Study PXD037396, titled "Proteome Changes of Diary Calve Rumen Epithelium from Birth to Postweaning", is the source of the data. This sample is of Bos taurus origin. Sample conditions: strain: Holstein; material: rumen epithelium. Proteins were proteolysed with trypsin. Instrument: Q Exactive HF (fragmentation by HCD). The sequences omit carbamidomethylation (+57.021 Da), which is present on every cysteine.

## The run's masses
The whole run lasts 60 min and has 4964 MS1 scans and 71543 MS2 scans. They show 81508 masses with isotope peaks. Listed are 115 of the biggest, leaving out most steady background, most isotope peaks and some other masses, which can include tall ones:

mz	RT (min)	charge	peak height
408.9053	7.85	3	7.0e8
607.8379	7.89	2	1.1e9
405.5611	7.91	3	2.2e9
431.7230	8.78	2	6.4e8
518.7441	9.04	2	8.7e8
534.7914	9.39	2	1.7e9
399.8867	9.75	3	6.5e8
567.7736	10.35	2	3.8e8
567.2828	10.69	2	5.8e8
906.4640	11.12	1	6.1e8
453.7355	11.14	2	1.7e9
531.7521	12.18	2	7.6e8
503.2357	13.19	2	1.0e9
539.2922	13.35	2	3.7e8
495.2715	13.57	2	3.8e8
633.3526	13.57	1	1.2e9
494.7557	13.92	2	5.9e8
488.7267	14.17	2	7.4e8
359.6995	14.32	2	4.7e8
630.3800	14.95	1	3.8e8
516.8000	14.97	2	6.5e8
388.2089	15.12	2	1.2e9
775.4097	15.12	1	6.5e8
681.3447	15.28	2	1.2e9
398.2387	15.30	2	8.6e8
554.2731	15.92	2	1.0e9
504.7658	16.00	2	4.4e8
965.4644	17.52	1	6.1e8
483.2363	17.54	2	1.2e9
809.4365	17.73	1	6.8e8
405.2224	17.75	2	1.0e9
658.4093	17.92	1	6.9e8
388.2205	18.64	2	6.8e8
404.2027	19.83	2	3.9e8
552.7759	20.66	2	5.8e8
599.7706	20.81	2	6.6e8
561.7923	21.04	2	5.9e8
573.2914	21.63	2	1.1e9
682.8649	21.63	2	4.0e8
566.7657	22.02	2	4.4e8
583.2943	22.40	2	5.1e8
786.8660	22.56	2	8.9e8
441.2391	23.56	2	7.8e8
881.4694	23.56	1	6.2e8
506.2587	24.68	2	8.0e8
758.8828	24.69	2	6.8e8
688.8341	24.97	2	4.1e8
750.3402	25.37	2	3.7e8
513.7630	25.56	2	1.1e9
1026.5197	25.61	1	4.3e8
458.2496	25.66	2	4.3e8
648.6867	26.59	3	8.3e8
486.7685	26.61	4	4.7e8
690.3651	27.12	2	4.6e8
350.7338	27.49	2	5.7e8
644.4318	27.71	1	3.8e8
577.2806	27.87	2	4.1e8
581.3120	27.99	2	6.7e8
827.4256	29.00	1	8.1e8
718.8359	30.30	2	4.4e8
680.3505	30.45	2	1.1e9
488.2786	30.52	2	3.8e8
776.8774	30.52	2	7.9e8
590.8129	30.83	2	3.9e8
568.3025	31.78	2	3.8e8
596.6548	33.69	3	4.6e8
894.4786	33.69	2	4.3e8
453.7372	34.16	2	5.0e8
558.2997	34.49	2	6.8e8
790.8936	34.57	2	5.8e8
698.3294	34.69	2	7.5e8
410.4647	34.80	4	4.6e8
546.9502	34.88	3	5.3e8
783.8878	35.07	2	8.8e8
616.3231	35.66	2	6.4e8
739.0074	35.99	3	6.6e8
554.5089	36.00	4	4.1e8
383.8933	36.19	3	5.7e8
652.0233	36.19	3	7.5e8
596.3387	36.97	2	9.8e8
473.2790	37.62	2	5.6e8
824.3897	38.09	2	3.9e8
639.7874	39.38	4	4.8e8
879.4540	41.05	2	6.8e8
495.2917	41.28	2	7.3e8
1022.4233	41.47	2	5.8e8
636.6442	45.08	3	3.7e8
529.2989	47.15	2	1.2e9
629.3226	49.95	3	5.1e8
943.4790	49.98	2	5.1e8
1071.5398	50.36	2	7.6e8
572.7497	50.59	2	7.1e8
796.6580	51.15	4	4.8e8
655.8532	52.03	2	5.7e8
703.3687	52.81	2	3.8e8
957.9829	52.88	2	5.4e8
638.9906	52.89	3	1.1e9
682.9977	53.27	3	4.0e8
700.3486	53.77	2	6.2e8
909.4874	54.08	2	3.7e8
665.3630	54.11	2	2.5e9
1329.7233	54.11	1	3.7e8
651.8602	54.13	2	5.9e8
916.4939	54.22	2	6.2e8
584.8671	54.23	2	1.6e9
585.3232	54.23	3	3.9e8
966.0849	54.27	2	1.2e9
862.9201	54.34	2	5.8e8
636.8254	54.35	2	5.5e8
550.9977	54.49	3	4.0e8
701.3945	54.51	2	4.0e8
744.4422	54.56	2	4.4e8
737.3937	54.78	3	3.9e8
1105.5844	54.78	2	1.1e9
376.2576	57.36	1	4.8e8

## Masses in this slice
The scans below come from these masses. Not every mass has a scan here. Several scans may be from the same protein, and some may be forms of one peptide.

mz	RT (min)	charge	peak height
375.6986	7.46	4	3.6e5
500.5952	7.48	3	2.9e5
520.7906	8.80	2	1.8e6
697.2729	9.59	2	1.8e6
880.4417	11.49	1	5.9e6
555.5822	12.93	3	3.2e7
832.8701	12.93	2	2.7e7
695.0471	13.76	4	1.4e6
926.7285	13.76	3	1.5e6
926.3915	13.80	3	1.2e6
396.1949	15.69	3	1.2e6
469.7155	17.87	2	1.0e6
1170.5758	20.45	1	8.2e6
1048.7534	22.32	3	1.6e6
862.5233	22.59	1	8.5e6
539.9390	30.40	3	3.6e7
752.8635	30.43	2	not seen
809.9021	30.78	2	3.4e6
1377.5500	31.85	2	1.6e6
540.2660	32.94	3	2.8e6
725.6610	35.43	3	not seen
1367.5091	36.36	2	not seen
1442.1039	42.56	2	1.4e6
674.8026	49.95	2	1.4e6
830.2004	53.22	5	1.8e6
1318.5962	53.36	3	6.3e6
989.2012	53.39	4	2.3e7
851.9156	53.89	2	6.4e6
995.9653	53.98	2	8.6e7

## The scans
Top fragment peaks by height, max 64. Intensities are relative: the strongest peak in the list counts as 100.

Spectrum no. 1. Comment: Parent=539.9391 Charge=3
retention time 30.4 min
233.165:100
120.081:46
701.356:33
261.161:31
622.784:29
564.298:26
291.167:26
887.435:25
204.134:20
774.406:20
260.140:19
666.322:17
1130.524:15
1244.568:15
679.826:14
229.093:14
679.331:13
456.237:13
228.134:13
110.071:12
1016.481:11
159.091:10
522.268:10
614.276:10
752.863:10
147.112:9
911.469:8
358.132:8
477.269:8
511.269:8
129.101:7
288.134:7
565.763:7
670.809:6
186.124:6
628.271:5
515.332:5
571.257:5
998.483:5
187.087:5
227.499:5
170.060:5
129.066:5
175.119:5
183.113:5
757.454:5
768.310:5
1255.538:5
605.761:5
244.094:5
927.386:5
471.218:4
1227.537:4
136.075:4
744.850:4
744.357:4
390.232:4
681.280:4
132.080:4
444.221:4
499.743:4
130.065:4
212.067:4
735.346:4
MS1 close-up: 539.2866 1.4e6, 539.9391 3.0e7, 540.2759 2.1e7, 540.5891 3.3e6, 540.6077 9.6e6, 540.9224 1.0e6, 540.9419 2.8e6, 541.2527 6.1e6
Candidate sequences: {"IFINNEWHSSVSGK": 0.99}
Peak annotations:
147.112	y1
204.134	y2
291.167	y3
390.232	y4
477.269	y5
564.298	y6
701.356	y7
887.435	y8
444.221	y8++
1016.481	y9
1130.524	y10
565.763	y10++
1244.568	y11
622.784	y11++
679.331	y12++
752.863	y13++
261.161	b2
129.101	y1-H2O
186.124	y2-H2O
499.743	y9-H2O++
1227.537	y11-NH3
614.276	y11-NH3++
670.809	y12-NH3++
744.357	y13-NH3++
233.165	a2
228.134	int(IN)
229.093	int(NN)
244.094	int(NE)
471.218	int(INNE)
110.071	imm(H)
120.081	imm(F)
159.091	imm(W)

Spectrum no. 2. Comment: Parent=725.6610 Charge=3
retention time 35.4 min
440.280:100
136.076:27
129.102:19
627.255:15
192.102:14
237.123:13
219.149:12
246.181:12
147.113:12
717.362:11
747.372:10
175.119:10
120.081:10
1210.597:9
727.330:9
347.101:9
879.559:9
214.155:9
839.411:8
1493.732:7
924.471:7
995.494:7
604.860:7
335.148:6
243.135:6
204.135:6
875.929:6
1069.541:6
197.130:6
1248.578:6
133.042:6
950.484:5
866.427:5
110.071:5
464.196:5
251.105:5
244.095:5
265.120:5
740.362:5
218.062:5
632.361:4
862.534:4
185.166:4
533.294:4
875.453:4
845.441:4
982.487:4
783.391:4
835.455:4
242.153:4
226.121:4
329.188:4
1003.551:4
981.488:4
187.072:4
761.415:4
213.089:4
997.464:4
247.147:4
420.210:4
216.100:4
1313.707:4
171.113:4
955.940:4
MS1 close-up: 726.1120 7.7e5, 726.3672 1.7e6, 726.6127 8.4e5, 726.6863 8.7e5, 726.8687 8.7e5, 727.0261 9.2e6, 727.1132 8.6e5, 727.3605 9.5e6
Candidate sequences: {"YTCGEAPDYDKSQWLDVK": 0.90}
Peak annotations:
147.113	y1
246.181	y2
875.453	y7
1003.551	y8
1493.732	y12
747.372	y12++
875.929	y15++
955.940	y16++
265.120	b2
129.102	y1-H2O
997.464	y17-H2O++
237.123	a2
347.101	int(CGE)
133.042	imm(C(cam))
136.076	imm(Y)
Likely interfering peptide: QISQAYEVLSDAK/2 at m/z 726.37, with y4 420.210, y5 533.294, y6 632.361, y8 924.471, y11 1210.597

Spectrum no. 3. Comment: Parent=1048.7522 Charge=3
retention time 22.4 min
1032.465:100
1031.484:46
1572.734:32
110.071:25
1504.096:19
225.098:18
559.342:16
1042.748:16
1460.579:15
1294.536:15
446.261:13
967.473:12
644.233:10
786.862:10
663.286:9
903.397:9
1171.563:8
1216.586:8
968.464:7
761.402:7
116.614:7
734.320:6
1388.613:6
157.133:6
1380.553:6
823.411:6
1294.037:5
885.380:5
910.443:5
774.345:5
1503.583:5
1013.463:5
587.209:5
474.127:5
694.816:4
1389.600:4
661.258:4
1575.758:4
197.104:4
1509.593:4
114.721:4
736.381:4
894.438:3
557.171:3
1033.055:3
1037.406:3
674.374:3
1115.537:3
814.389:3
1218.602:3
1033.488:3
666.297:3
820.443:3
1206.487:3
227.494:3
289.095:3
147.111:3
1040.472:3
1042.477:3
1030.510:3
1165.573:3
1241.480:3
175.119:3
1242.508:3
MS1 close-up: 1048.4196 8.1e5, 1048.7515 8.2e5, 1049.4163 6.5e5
Candidate sequences: {"HSCGDGFCSRPN[+0.9840]MCTCPSGQIAPSCGSR": 0.75, "HSCGDGFCSRPNMCTCPSGQ[+0.9840]IAPSCGSR": 0.05, "other": 0.20}
Same sequence; the site is what is uncertain.
Peak annotations, assuming the first:
175.119	y1
663.286	y6
734.320	y7
1216.586	y12
1294.536	y23++
1380.553	y25++
1460.579	y26++
1504.096	y27++
225.098	b2
557.171	b5
1241.480	b22++
197.104	a2
1042.748	precursor-H2O+++
110.071	imm(H)

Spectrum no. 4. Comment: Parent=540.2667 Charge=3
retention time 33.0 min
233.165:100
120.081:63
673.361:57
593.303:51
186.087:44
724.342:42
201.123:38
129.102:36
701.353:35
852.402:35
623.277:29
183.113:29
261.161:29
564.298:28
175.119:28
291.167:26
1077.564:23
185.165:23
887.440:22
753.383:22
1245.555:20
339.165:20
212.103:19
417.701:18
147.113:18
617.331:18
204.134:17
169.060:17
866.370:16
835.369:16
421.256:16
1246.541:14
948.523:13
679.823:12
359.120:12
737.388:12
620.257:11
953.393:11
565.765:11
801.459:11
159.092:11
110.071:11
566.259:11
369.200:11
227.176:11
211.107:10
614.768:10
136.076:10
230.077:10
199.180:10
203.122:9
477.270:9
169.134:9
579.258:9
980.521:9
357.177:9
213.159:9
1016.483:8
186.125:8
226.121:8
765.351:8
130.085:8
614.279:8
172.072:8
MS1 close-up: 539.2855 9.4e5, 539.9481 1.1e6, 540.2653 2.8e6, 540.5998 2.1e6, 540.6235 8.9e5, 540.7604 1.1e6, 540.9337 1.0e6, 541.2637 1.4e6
Relative to scan 1, this peptide measures about 0.98 Da heavier. Recurring here: that scan's y2, y3, y5, y6, y7, y8, y9 and y10++. Moved by the same mass, divided by the ion's charge: that scan's y11 to 1245.555, y11++ to 623.277, y12++ to 679.823.
Candidate sequences: {"IFIN[+0.9840]NEWHSSVSGK": 0.55, "IFINN[+0.9840]EWHSSVSGK": 0.45}
Same sequence; the site is what is uncertain.
Peak annotations, assuming the first:
147.113	y1
204.134	y2
291.167	y3
477.270	y5
564.298	y6
701.353	y7
887.440	y8
1016.483	y9
565.765	y10++
1245.555	y11
623.277	y11++
679.823	y12++
261.161	b2
129.102	y1-H2O
130.085	y1-NH3
186.125	y2-H2O
614.279	y11-H2O++
614.768	y11-NH3++
233.165	a2
359.120	int(N[+0.9840]NE)
110.071	imm(H)
120.081	imm(F)
159.092	imm(W)

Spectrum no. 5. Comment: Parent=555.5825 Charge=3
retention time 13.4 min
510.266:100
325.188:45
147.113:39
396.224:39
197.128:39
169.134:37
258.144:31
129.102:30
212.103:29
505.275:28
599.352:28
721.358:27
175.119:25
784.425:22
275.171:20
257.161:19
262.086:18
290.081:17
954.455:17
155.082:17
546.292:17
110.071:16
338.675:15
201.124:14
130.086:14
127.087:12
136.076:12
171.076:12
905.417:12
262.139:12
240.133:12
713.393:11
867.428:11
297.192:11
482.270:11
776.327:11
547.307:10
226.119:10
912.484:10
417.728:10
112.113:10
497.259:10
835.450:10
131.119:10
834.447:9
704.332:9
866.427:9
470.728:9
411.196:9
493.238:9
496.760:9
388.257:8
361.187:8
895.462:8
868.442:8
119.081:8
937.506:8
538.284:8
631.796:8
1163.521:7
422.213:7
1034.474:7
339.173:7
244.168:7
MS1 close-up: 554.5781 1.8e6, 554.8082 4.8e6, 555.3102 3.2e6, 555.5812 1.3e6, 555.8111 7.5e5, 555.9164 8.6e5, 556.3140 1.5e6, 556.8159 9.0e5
Candidate sequences: {"LCEVEEGDKEDVDK": 0.90}
Peak annotations:
147.113	y1
262.139	y2
905.417	y8
1034.474	y9
1163.521	y10
631.796	y11++
776.327	y13++
129.102	y1-H2O
130.086	y1-NH3

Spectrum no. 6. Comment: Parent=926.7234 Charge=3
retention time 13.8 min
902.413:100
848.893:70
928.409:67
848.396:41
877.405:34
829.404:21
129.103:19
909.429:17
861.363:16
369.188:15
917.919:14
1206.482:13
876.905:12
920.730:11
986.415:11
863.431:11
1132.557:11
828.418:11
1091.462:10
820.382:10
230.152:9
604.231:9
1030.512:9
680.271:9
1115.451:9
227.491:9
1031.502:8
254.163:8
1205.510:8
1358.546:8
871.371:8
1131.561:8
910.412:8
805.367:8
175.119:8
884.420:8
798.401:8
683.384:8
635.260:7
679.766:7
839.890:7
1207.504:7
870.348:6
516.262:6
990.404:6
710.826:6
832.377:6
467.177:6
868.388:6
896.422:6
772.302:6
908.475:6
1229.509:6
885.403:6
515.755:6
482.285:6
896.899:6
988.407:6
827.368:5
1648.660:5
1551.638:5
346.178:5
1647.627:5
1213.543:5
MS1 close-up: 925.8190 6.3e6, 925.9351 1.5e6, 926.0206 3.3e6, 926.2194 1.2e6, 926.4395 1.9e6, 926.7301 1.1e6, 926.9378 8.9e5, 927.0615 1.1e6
Candidate sequences: {"RPDGEGCVDENECQ[+0.9840]TKPGICENGR": 0.95}
Peak annotations:
175.119	y1
346.178	y3
635.260	y5
805.367	y7
902.413	y8
1030.512	y9
515.755	y9++
1131.561	y10
710.826	y12++
832.377	y14++
896.899	y15++
1205.510	y21++
254.163	b2
369.188	b3
772.302	b7
871.371	b8
986.415	b9
1115.451	b10
1229.509	b11
1358.546	b12
679.766	b12++
1647.627	b14
884.420	y8-H2O
885.403	y8-NH3
920.730	precursor-H2O+++
516.262	y9++ 13C
680.271	b12++ 13C
1132.557	y10 13C

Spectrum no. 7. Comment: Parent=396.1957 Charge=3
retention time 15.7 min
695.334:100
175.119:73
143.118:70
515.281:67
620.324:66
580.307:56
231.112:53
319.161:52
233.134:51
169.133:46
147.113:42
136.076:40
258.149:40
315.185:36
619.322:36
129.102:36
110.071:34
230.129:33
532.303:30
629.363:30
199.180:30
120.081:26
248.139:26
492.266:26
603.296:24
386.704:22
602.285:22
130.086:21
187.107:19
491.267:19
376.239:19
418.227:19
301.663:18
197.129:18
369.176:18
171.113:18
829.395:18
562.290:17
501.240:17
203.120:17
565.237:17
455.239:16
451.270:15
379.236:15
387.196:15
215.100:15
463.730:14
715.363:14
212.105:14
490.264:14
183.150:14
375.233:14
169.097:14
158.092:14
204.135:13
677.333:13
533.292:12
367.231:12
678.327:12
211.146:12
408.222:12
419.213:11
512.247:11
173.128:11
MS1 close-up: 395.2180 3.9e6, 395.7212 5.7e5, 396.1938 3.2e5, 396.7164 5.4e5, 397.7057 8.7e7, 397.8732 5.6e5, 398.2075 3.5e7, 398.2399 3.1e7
Candidate sequences: {"M[+15.9949]IPNLCTHGK": 0.90}
Peak annotations:
147.113	y1
204.135	y2
715.363	y6
829.395	y7
463.730	y8++
129.102	y1-H2O
130.086	y1-NH3
187.107	y2-NH3
197.129	b2-CH4SO
408.222	b4-CH4SO
233.134	a2
110.071	imm(H)

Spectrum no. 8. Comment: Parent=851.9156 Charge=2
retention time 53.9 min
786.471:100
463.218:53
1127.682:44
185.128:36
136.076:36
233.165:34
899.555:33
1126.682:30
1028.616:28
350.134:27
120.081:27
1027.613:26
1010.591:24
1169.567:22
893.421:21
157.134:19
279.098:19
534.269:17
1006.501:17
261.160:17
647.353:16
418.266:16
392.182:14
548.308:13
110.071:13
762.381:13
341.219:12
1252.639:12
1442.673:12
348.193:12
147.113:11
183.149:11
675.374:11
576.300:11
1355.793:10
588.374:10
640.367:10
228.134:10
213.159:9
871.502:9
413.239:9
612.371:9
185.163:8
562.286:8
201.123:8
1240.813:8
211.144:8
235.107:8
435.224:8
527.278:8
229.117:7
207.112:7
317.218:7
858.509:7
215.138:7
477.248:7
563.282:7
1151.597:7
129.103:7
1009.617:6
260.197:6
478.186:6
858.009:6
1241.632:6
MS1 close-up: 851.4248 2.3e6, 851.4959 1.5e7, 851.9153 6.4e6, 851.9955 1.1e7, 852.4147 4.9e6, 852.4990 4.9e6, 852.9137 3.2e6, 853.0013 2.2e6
Candidate sequences: {"LFSN[+0.9840]AYLMDLGGCIK": 0.98}
Peak annotations:
147.113	y1
260.197	y2
477.248	y4
534.269	y5
647.353	y6
762.381	y7
893.421	y8
1006.501	y9
1442.673	y13
261.160	b2
348.193	b3
463.218	b4
1169.567	b10
129.103	y1-H2O
233.165	a2
435.224	a4
228.134	int(LGG)
350.134	int(FSN[+0.9840])
120.081	imm(F)
136.076	imm(Y)

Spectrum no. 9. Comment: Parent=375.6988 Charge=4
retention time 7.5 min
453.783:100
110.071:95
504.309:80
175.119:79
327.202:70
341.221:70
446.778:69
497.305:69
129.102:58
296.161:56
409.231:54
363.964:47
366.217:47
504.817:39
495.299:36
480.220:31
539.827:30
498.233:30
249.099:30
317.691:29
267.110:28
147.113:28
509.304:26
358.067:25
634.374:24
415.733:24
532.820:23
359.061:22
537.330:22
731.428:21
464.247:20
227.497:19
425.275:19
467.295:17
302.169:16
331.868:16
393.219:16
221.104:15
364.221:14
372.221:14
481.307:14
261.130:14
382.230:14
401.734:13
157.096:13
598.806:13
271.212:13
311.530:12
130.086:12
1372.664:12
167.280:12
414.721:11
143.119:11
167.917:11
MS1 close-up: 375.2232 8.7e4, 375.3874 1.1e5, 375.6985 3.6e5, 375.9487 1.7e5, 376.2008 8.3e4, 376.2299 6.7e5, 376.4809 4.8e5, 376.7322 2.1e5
Candidate sequences: {"ERPDSPSPHRPPK": 0.90}
Peak annotations:
147.113	y1
341.221	y3
634.374	y5
317.691	y5++
731.428	y6
366.217	y6++
498.233	b4
129.102	y1-H2O
130.086	y1-NH3
598.806	y11-H2O++
480.220	b4-H2O
110.071	imm(H)

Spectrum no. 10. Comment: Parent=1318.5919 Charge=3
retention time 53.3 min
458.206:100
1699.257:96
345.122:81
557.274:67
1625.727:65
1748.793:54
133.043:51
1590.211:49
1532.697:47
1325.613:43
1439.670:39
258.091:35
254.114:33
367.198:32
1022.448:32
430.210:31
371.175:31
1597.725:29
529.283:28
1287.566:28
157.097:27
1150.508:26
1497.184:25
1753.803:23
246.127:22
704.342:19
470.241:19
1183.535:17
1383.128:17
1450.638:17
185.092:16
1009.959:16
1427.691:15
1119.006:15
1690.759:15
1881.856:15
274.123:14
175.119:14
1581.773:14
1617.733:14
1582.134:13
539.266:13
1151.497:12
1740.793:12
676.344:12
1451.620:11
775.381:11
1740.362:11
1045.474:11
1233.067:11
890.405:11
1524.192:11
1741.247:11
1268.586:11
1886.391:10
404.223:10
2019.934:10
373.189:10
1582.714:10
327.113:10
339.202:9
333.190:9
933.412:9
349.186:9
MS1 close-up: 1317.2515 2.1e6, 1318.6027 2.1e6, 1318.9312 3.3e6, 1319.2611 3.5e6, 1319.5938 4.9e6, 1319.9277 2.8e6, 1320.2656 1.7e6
Candidate sequences: {"SPCIVFADADLDNAVEFAHQGVFYHQGQCCIAASR": 0.99}
Peak annotations:
175.119	y1
333.190	y3
404.223	y4
1022.448	y9
1150.508	y10
1287.566	y11
1450.638	y12
1597.725	y13
1753.803	y15
1881.856	y16
1009.959	y17++
1045.474	y18++
1119.006	y19++
1183.535	y20++
1233.067	y21++
1268.586	y22++
1325.613	y23++
1383.128	y24++
1439.670	y25++
1497.184	y26++
1532.697	y27++
1590.211	y28++
1625.727	y29++
1699.257	y30++
1748.793	y31++
185.092	b2
345.122	b3
458.206	b4
557.274	b5
704.342	b6
775.381	b7
890.405	b8
1524.192	y27-NH3++
1690.759	y30-NH3++
327.113	b3-H2O
539.266	b5-H2O
157.097	a2
430.210	a4
529.283	a5
246.127	int(CI-CO)
258.091	int(PC)
274.123	int(CI)
371.175	int(PCI)
373.189	int(CIV)
470.241	int(PCIV)
133.043	imm(C(cam))

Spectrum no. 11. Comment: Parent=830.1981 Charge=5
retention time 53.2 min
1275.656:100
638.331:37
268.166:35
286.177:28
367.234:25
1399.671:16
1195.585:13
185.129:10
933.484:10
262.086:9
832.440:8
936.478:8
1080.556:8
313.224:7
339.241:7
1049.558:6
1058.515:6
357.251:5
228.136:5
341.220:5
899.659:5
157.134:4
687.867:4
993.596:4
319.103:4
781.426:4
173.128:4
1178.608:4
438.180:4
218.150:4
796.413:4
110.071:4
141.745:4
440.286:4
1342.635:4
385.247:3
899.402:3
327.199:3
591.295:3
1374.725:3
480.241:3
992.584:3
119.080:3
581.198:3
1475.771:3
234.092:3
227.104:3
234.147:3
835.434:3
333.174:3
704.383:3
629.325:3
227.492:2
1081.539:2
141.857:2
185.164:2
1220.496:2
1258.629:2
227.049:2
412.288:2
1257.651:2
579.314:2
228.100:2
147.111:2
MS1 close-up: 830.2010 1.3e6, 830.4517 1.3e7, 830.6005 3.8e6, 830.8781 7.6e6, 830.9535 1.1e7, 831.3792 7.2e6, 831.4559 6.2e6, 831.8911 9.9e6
Candidate sequences: {"LGGIVLPNDGQCHLENDVYTMSHYYDYPSIAHLVQK": 0.60, "other": 0.40}
Peak annotations:
147.111	y1
992.584	y9
228.136	b3
341.220	b4
440.286	b5
313.224	a4
412.288	a5
110.071	imm(H)
Likely interfering peptide: ALTVPELTQQVFDAK/2 at m/z 830.45, with b2 185.129, y2 218.150, b3 286.177, y3 333.174, y4 480.241, y5 579.314, y7 835.434, y8 936.478, y9 1049.558, y10 1178.608, y11 1275.656, y12 1374.725, y13 1475.771

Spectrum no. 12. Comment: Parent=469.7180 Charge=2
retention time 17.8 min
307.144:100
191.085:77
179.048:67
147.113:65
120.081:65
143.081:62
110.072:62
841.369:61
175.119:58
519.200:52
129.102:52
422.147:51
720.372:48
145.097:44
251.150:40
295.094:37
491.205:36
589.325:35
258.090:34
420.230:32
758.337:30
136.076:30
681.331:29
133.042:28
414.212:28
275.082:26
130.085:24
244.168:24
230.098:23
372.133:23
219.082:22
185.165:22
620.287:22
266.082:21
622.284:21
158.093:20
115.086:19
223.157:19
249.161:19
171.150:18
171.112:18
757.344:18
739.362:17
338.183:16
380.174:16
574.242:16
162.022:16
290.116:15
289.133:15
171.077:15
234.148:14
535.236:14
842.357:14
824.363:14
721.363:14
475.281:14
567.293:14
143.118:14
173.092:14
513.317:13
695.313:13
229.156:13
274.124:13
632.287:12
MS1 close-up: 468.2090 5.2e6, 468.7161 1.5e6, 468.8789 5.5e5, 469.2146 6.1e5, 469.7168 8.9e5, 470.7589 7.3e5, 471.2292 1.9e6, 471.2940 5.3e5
Candidate sequences: {"PCNFICK": 0.99}
Peak annotations:
147.113	y1
307.144	y2
420.230	y3
567.293	y4
681.331	y5
841.369	y6
258.090	b2
372.133	b3
519.200	b4
632.287	b5
129.102	y1-H2O
130.085	y1-NH3
289.133	y2-H2O
290.116	y2-NH3
230.098	a2
491.205	a4
422.147	int(CNF)
535.236	int(CNFI)
120.081	imm(F)
133.042	imm(C(cam))

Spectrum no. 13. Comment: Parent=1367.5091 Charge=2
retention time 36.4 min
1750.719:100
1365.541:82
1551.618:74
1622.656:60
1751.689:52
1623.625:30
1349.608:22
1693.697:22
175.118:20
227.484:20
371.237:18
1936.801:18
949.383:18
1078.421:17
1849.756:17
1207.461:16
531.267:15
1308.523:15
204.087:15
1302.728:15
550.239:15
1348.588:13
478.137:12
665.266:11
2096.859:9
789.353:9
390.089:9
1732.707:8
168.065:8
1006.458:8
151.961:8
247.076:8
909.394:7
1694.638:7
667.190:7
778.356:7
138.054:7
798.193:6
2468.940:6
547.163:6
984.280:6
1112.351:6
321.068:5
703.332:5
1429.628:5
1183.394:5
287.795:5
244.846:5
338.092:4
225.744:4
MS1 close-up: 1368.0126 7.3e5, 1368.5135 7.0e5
Candidate sequences: {"MDACCCSVGAAWGTEECEECPVR": 0.99}
Peak annotations:
175.118	y1
371.237	y3
531.267	y4
789.353	y6
949.383	y7
1078.421	y8
1207.461	y9
1308.523	y10
1365.541	y11
1551.618	y12
1622.656	y13
1693.697	y14
1750.719	y15
1849.756	y16
1936.801	y17
2096.859	y18
247.076	b2
478.137	b4
798.193	b6
1112.351	b10
1183.394	b11
1732.707	y15-H2O
321.068	int(CC)

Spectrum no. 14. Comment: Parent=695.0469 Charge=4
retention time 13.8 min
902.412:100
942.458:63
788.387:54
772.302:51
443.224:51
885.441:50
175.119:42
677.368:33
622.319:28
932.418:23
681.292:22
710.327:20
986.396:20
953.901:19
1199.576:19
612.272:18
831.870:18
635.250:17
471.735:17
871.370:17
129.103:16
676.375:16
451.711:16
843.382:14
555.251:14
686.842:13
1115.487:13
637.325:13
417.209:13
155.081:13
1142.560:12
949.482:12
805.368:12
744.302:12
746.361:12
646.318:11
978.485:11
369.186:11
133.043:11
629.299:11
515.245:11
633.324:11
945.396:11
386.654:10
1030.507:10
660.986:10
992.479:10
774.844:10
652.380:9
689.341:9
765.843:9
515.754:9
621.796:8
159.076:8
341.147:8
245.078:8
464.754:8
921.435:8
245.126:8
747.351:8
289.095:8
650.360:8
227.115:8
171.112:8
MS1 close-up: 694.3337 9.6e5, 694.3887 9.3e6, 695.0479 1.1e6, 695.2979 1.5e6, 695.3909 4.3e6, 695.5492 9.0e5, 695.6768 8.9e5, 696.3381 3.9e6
Relative to scan 6, the neutral mass is about 0.99 Da lighter. Recurring here: that scan's b8, b9, y1, y5, y7, y8, y9 and y9++. Shifted by that mass, divided by the ion's charge: that scan's y12++ to 710.327, y14++ to 831.870.
Candidate sequences: {"RPDGEGCVDENECQTKPGICENGR": 0.99}
Peak annotations:
175.119	y1
635.250	y5
805.368	y7
902.412	y8
451.711	y8++
1030.507	y9
515.754	y9++
710.327	y12++
774.844	y13++
831.870	y14++
953.901	y16++
369.186	b3
555.251	b5
612.272	b6
772.302	b7
386.654	b7++
871.370	b8
986.396	b9
621.796	y11-NH3++
765.843	y13-H2O++
945.396	y16-NH3++
744.302	a7
133.043	imm(C(cam))

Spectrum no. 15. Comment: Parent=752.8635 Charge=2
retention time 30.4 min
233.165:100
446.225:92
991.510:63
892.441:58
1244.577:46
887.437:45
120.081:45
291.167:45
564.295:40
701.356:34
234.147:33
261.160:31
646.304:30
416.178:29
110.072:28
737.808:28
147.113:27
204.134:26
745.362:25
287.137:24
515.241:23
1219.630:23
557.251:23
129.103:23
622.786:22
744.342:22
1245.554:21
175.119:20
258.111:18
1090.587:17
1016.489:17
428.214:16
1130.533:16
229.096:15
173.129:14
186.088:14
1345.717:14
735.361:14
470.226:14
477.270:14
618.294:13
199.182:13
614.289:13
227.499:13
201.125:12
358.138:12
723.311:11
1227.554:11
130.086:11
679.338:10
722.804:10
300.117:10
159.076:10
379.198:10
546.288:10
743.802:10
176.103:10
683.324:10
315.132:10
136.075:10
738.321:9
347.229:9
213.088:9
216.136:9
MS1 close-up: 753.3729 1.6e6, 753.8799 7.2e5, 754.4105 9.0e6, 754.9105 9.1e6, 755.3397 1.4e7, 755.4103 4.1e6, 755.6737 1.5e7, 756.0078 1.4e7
Compared with scan 1, the neutral mass is about 113.08 Da lighter. Shared peaks include scan 1's y6, y7, y8, y9, y10, y11, y11++ and y12++.
Candidate sequences: {"FINNEWHSSVSGK": 0.99}
Peak annotations:
147.113	y1
204.134	y2
291.167	y3
477.270	y5
564.295	y6
701.356	y7
887.437	y8
1016.489	y9
1130.533	y10
1244.577	y11
622.786	y11++
679.338	y12++
261.160	b2
618.294	b5
129.103	y1-H2O
130.086	y1-NH3
546.288	y6-H2O
557.251	y10-NH3++
1227.554	y11-NH3
233.165	a2
744.342	precursor-NH3++
229.096	int(NN)
358.138	int(NNE)
110.072	imm(H)
120.081	imm(F)

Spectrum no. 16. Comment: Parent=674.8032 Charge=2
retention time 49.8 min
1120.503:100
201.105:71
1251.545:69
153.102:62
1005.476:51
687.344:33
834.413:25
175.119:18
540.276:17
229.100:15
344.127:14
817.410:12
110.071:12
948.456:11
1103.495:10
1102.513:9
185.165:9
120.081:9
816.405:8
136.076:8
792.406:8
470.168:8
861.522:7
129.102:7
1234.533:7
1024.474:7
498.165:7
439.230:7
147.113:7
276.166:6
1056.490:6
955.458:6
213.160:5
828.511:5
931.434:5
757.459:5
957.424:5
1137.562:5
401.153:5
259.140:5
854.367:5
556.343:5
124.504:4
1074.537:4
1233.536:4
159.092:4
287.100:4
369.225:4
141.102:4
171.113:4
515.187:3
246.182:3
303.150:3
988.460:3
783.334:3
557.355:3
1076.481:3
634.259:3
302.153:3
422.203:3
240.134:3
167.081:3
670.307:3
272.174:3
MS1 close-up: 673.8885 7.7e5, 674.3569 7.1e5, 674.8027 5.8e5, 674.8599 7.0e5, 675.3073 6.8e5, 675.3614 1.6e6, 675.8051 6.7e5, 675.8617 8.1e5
Candidate sequences: {"PMDGNFFTYTR": 0.99}
Peak annotations:
175.119	y1
276.166	y2
439.230	y3
540.276	y4
687.344	y5
834.413	y6
948.456	y7
1005.476	y8
1120.503	y9
1251.545	y10
229.100	b2
344.127	b3
515.187	b5
259.140	y2-NH3
422.203	y3-NH3
816.405	y6-H2O
931.434	y7-NH3
988.460	y8-NH3
1233.536	y10-H2O
498.165	b5-NH3
201.105	a2
287.100	int(DGN)
120.081	imm(F)
136.076	imm(Y)

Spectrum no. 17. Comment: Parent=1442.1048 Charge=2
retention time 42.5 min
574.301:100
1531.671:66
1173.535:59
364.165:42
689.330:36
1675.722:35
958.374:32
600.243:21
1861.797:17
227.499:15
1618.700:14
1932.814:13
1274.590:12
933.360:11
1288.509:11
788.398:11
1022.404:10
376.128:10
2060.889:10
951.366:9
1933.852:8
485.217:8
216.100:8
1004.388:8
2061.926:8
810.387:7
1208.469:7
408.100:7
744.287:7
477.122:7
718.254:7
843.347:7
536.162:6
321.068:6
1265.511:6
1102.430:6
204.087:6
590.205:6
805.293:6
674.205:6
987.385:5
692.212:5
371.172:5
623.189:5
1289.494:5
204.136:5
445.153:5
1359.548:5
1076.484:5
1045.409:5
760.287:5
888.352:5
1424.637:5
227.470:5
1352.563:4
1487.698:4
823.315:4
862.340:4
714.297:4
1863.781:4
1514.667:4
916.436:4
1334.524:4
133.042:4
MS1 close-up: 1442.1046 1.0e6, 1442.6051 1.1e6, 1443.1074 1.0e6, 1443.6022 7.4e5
Candidate sequences: {"SQCCSSLGAAWGSPCTPCQVDPICGK": 0.99}
Peak annotations:
204.136	y2
364.165	y3
574.301	y5
689.330	y6
788.398	y7
1076.484	y9
1173.535	y10
1274.590	y11
1531.671	y13
1618.700	y14
1675.722	y15
1861.797	y16
1932.814	y17
2060.889	y19
216.100	b2
376.128	b3
536.162	b4
623.189	b5
823.315	b7
951.366	b9
1022.404	b10
1208.469	b11
1265.511	b12
1514.667	y13-NH3
692.212	b6-H2O
805.293	b7-H2O
933.360	b9-H2O
1004.388	b10-H2O
1334.524	b13-H2O
321.068	int(CC)
408.100	int(CCS)
485.217	int(PCQV)
600.243	int(PCQVD)
133.042	imm(C(cam))

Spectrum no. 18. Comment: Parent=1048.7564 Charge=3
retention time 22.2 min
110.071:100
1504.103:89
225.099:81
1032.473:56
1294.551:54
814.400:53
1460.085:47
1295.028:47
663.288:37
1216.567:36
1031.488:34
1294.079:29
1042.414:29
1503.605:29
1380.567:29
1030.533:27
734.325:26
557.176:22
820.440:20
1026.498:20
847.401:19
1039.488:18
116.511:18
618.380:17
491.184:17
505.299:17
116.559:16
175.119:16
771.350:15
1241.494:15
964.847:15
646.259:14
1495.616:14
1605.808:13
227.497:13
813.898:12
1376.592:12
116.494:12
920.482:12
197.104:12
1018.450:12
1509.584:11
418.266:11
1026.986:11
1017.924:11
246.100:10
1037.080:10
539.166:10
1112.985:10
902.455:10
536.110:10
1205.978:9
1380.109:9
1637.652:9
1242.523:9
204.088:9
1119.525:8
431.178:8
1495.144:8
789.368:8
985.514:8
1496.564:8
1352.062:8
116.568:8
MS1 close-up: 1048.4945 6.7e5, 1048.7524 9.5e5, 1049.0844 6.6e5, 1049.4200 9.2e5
Candidate sequences: {"HSCGDGFCSRPN[+0.9840]MCTCPSGQIAPSCGSR": 0.65, "HSCGDGFCSRPNMCTCPSGQIAPSCGSR picked at isotope +1": 0.10, "other": 0.25}
A deamidated peptide is hard to tell from a heavier isotope of the unmodified one.
Peak annotations, assuming the first:
175.119	y1
663.288	y6
734.325	y7
847.401	y8
1032.473	y10
1119.525	y11
1216.567	y12
1376.592	y13
1637.652	y15
1294.551	y23++
1352.062	y24++
1380.567	y25++
1504.103	y27++
225.099	b2
557.176	b5
964.847	b16++
1205.978	b21++
1241.494	b22++
646.259	y6-NH3
539.166	b5-H2O
197.104	a2
110.071	imm(H)

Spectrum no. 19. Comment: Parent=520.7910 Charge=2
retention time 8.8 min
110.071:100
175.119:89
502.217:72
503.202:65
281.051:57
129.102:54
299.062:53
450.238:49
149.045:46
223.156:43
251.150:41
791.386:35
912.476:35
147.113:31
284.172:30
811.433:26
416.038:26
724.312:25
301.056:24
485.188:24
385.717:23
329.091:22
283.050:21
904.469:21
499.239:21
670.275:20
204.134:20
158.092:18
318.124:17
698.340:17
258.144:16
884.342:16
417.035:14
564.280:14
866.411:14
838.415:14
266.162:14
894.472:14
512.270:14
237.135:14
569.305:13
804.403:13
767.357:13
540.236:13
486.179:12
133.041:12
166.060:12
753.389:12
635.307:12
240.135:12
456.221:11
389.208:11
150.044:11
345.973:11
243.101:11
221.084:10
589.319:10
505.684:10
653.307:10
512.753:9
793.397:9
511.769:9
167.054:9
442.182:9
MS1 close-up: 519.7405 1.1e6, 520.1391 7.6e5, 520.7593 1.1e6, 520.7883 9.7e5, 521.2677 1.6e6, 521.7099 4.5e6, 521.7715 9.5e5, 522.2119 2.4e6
Candidate sequences: {"KTLELGDHK": 0.99}
Peak annotations:
147.113	y1
284.172	y2
456.221	y4
569.305	y5
811.433	y7
912.476	y8
894.472	b8
129.102	y1-H2O
266.162	y2-H2O
110.071	imm(H)

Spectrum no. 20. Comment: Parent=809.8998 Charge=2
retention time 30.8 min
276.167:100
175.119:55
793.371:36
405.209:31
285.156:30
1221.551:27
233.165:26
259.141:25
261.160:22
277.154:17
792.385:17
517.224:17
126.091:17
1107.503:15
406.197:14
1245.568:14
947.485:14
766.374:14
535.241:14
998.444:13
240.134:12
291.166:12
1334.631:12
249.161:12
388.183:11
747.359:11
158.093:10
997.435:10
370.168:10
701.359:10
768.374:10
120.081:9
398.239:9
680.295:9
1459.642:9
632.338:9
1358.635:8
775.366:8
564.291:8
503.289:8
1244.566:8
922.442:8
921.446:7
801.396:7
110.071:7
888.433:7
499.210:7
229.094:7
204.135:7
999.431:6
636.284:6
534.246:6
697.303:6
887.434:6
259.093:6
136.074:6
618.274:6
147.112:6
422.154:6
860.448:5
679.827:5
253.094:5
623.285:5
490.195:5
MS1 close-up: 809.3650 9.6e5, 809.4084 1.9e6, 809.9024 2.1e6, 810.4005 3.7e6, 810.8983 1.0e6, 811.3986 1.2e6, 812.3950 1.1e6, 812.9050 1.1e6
Candidate sequences: {"IFINN[+0.9840]EWHSSVSGK": 0.40, "IFIN[+0.9840]NEWHSSVSGK": 0.40, "other": 0.20}
Same sequence; the site is what is uncertain.
Peak annotations, assuming the first:
147.112	y1
204.135	y2
291.166	y3
564.291	y6
701.359	y7
887.434	y8
1245.568	y11
623.285	y11++
1358.635	y12
679.827	y12++
261.160	b2
233.165	a2
801.396	precursor-NH3++
110.071	imm(H)
120.081	imm(F)

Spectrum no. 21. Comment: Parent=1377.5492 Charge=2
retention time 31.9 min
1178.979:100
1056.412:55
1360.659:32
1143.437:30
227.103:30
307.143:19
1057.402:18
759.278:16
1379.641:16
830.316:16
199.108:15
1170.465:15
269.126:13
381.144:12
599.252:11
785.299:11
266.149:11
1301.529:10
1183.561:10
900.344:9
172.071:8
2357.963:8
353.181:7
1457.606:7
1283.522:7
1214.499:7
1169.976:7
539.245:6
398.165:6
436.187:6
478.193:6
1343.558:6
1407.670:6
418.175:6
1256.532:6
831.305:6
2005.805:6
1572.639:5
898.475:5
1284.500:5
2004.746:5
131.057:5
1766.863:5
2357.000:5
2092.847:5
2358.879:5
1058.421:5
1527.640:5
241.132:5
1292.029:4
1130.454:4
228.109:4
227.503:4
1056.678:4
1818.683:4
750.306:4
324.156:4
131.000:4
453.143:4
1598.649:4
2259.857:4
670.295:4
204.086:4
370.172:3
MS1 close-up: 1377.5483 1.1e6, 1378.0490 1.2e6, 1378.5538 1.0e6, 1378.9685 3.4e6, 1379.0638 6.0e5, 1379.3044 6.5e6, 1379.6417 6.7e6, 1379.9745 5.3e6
Candidate sequences: {"GNPEPPASGEMDDNSLSPEACYECK": 0.99}
Peak annotations:
307.143	y2
436.187	y3
599.252	y4
759.278	y5
830.316	y6
1056.412	y8
1143.437	y9
1256.532	y10
1343.558	y11
1457.606	y12
1572.639	y13
1818.683	y15
2004.746	y17
2259.857	y20
1130.454	y20++
1178.979	y21++
1292.029	y23++
172.071	b2
269.126	b3
398.165	b4
418.175	y3-H2O
1169.976	y21-H2O++
1170.465	y21-NH3++
1283.522	y23-NH3++
381.144	b4-NH3
478.193	b5-NH3
241.132	a3
370.172	a4
199.108	int(PE-CO)
227.103	int(PE)
266.149	int(PPA)
324.156	int(PEP)
353.181	int(PPAS)
453.143	int(CYE)
539.245	int(PPASGE)

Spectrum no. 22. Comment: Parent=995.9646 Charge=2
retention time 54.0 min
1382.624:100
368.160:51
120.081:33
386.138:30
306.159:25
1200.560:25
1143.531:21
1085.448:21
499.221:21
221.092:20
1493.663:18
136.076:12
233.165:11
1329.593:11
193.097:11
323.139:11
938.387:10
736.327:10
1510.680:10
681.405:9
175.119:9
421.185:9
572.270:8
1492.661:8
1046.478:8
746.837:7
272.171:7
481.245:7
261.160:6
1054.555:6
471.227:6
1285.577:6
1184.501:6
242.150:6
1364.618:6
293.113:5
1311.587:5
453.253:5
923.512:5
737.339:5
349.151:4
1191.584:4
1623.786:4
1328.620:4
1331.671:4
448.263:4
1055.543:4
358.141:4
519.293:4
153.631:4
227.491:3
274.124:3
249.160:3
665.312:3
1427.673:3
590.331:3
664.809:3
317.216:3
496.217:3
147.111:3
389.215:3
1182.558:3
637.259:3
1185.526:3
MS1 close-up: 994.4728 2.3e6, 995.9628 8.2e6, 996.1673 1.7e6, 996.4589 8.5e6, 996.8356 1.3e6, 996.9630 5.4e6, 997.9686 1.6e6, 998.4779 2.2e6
Candidate sequences: {"GYFIQPTVFSDVTDDMR": 0.99}
Peak annotations:
175.119	y1
306.159	y2
421.185	y3
637.259	y5
736.327	y6
938.387	y8
1085.448	y9
1285.577	y11
1382.624	y12
1510.680	y13
221.092	b2
368.160	b3
481.245	b4
1364.618	y12-H2O
1492.661	y13-H2O
1493.663	y13-NH3
746.837	y13-H2O++
193.097	a2
233.165	int(FI-CO)
242.150	int(IQ)
261.160	int(FI)
389.215	int(FIQ)
120.081	imm(F)
136.076	imm(Y)

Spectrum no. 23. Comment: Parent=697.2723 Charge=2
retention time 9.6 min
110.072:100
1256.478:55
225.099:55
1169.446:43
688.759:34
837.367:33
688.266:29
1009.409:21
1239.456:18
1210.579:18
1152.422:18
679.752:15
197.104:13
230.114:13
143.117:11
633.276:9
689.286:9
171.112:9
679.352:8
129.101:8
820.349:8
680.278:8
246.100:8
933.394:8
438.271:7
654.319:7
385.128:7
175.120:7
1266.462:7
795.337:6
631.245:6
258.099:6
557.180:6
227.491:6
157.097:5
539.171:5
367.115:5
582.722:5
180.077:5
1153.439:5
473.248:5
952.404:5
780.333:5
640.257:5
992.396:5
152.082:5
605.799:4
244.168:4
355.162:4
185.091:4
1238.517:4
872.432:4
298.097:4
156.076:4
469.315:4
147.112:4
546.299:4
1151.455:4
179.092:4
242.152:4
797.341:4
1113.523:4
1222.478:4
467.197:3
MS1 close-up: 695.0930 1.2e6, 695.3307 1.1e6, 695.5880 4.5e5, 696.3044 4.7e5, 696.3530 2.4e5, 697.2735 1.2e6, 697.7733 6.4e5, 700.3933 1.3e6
Candidate sequences: {"HSCGDGFCSRPN": 0.99}
Peak annotations:
230.114	y2
473.248	y4
633.276	y5
837.367	y7
952.404	y8
1009.409	y9
1169.446	y10
1256.478	y11
225.099	b2
385.128	b3
557.180	b5
582.722	b10++
631.245	b11++
820.349	y7-NH3
992.396	y9-NH3
1152.422	y10-NH3
1239.456	y11-NH3
367.115	b3-H2O
539.171	b5-H2O
197.104	a2
688.266	precursor-H2O++
688.759	precursor-NH3++
110.072	imm(H)

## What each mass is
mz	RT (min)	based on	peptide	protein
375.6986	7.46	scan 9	ERPDSPSPHRPPK	SIRT6
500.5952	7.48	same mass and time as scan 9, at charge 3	ERPDSPSPHRPPK	SIRT6
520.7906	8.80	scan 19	KTLELGDHK	CDH1
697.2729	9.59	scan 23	HSCGDGFCSRPN	FBN1
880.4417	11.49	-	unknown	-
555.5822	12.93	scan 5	LCEVEEGDKEDVDK	ALDH1A1
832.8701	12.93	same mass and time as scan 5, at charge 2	LCEVEEGDKEDVDK	ALDH1A1
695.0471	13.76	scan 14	RPDGEGCVDENECQTKPGICENGR	FBN1
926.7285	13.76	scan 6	RPDGEGCVDENECQ[+0.9840]TKPGICENGR	FBN1
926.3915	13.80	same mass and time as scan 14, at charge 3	RPDGEGCVDENECQTKPGICENGR	FBN1
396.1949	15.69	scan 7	M[+15.9949]IPNLCTHGK	FBN1
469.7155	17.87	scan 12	PCNFICK	FBN1
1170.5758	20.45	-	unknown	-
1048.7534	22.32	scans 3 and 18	HSCGDGFCSRPN[+0.9840]MCTCPSGQIAPSCGSR (site uncertain)	FBN1
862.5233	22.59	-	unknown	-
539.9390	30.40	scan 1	IFINNEWHSSVSGK	ALDH1A1
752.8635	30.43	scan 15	FINNEWHSSVSGK	ALDH1A1
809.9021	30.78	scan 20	IFINN[+0.9840]EWHSSVSGK (site uncertain)	ALDH1A1
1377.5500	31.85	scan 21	GNPEPPASGEMDDNSLSPEACYECK	FBN1
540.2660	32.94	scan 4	IFIN[+0.9840]NEWHSSVSGK (site uncertain)	ALDH1A1
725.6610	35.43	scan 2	YTCGEAPDYDKSQWLDVK	GSTM3
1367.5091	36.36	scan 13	MDACCCSVGAAWGTEECEECPVR	FBN1
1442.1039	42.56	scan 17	SQCCSSLGAAWGSPCTPCQVDPICGK	FBN1
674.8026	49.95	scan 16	PMDGNFFTYTR	ALDH1A1
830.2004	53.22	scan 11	LGGIVLPNDGQCHLENDVYTMSHYYDYPSIAHLVQK (uncertain)	ITGB1, if the peptide is right
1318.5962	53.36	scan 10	SPCIVFADADLDNAVEFAHQGVFYHQGQCCIAASR	ALDH1A1
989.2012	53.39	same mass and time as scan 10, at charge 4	SPCIVFADADLDNAVEFAHQGVFYHQGQCCIAASR	ALDH1A1
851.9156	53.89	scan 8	LFSN[+0.9840]AYLMDLGGCIK	ALDH1A1
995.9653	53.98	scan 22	GYFIQPTVFSDVTDDMR	ALDH1A1

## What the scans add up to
- Scans 1, 4, 5, 8, 10, 15, 16, 20 and 22: 7 peptides of Aldehyde dehydrogenase 1A1 (ALDH1A1, P48644). These scans cover residues 23-36, 49-62, 114-128, 146-156, 274-308 and 379-395 of its 501 residues.
- Scans 3, 6, 7, 12, 13, 14, 17, 21 and 23: 8 peptides of Fibrillin-1 (FBN1, P98133). These scans cover residues 87-114, 873-898, 977-999, 1034-1043, 2283-2306, 2454-2460 and 2695-2719 of its 2871 residues. Scan 18 may belong here too.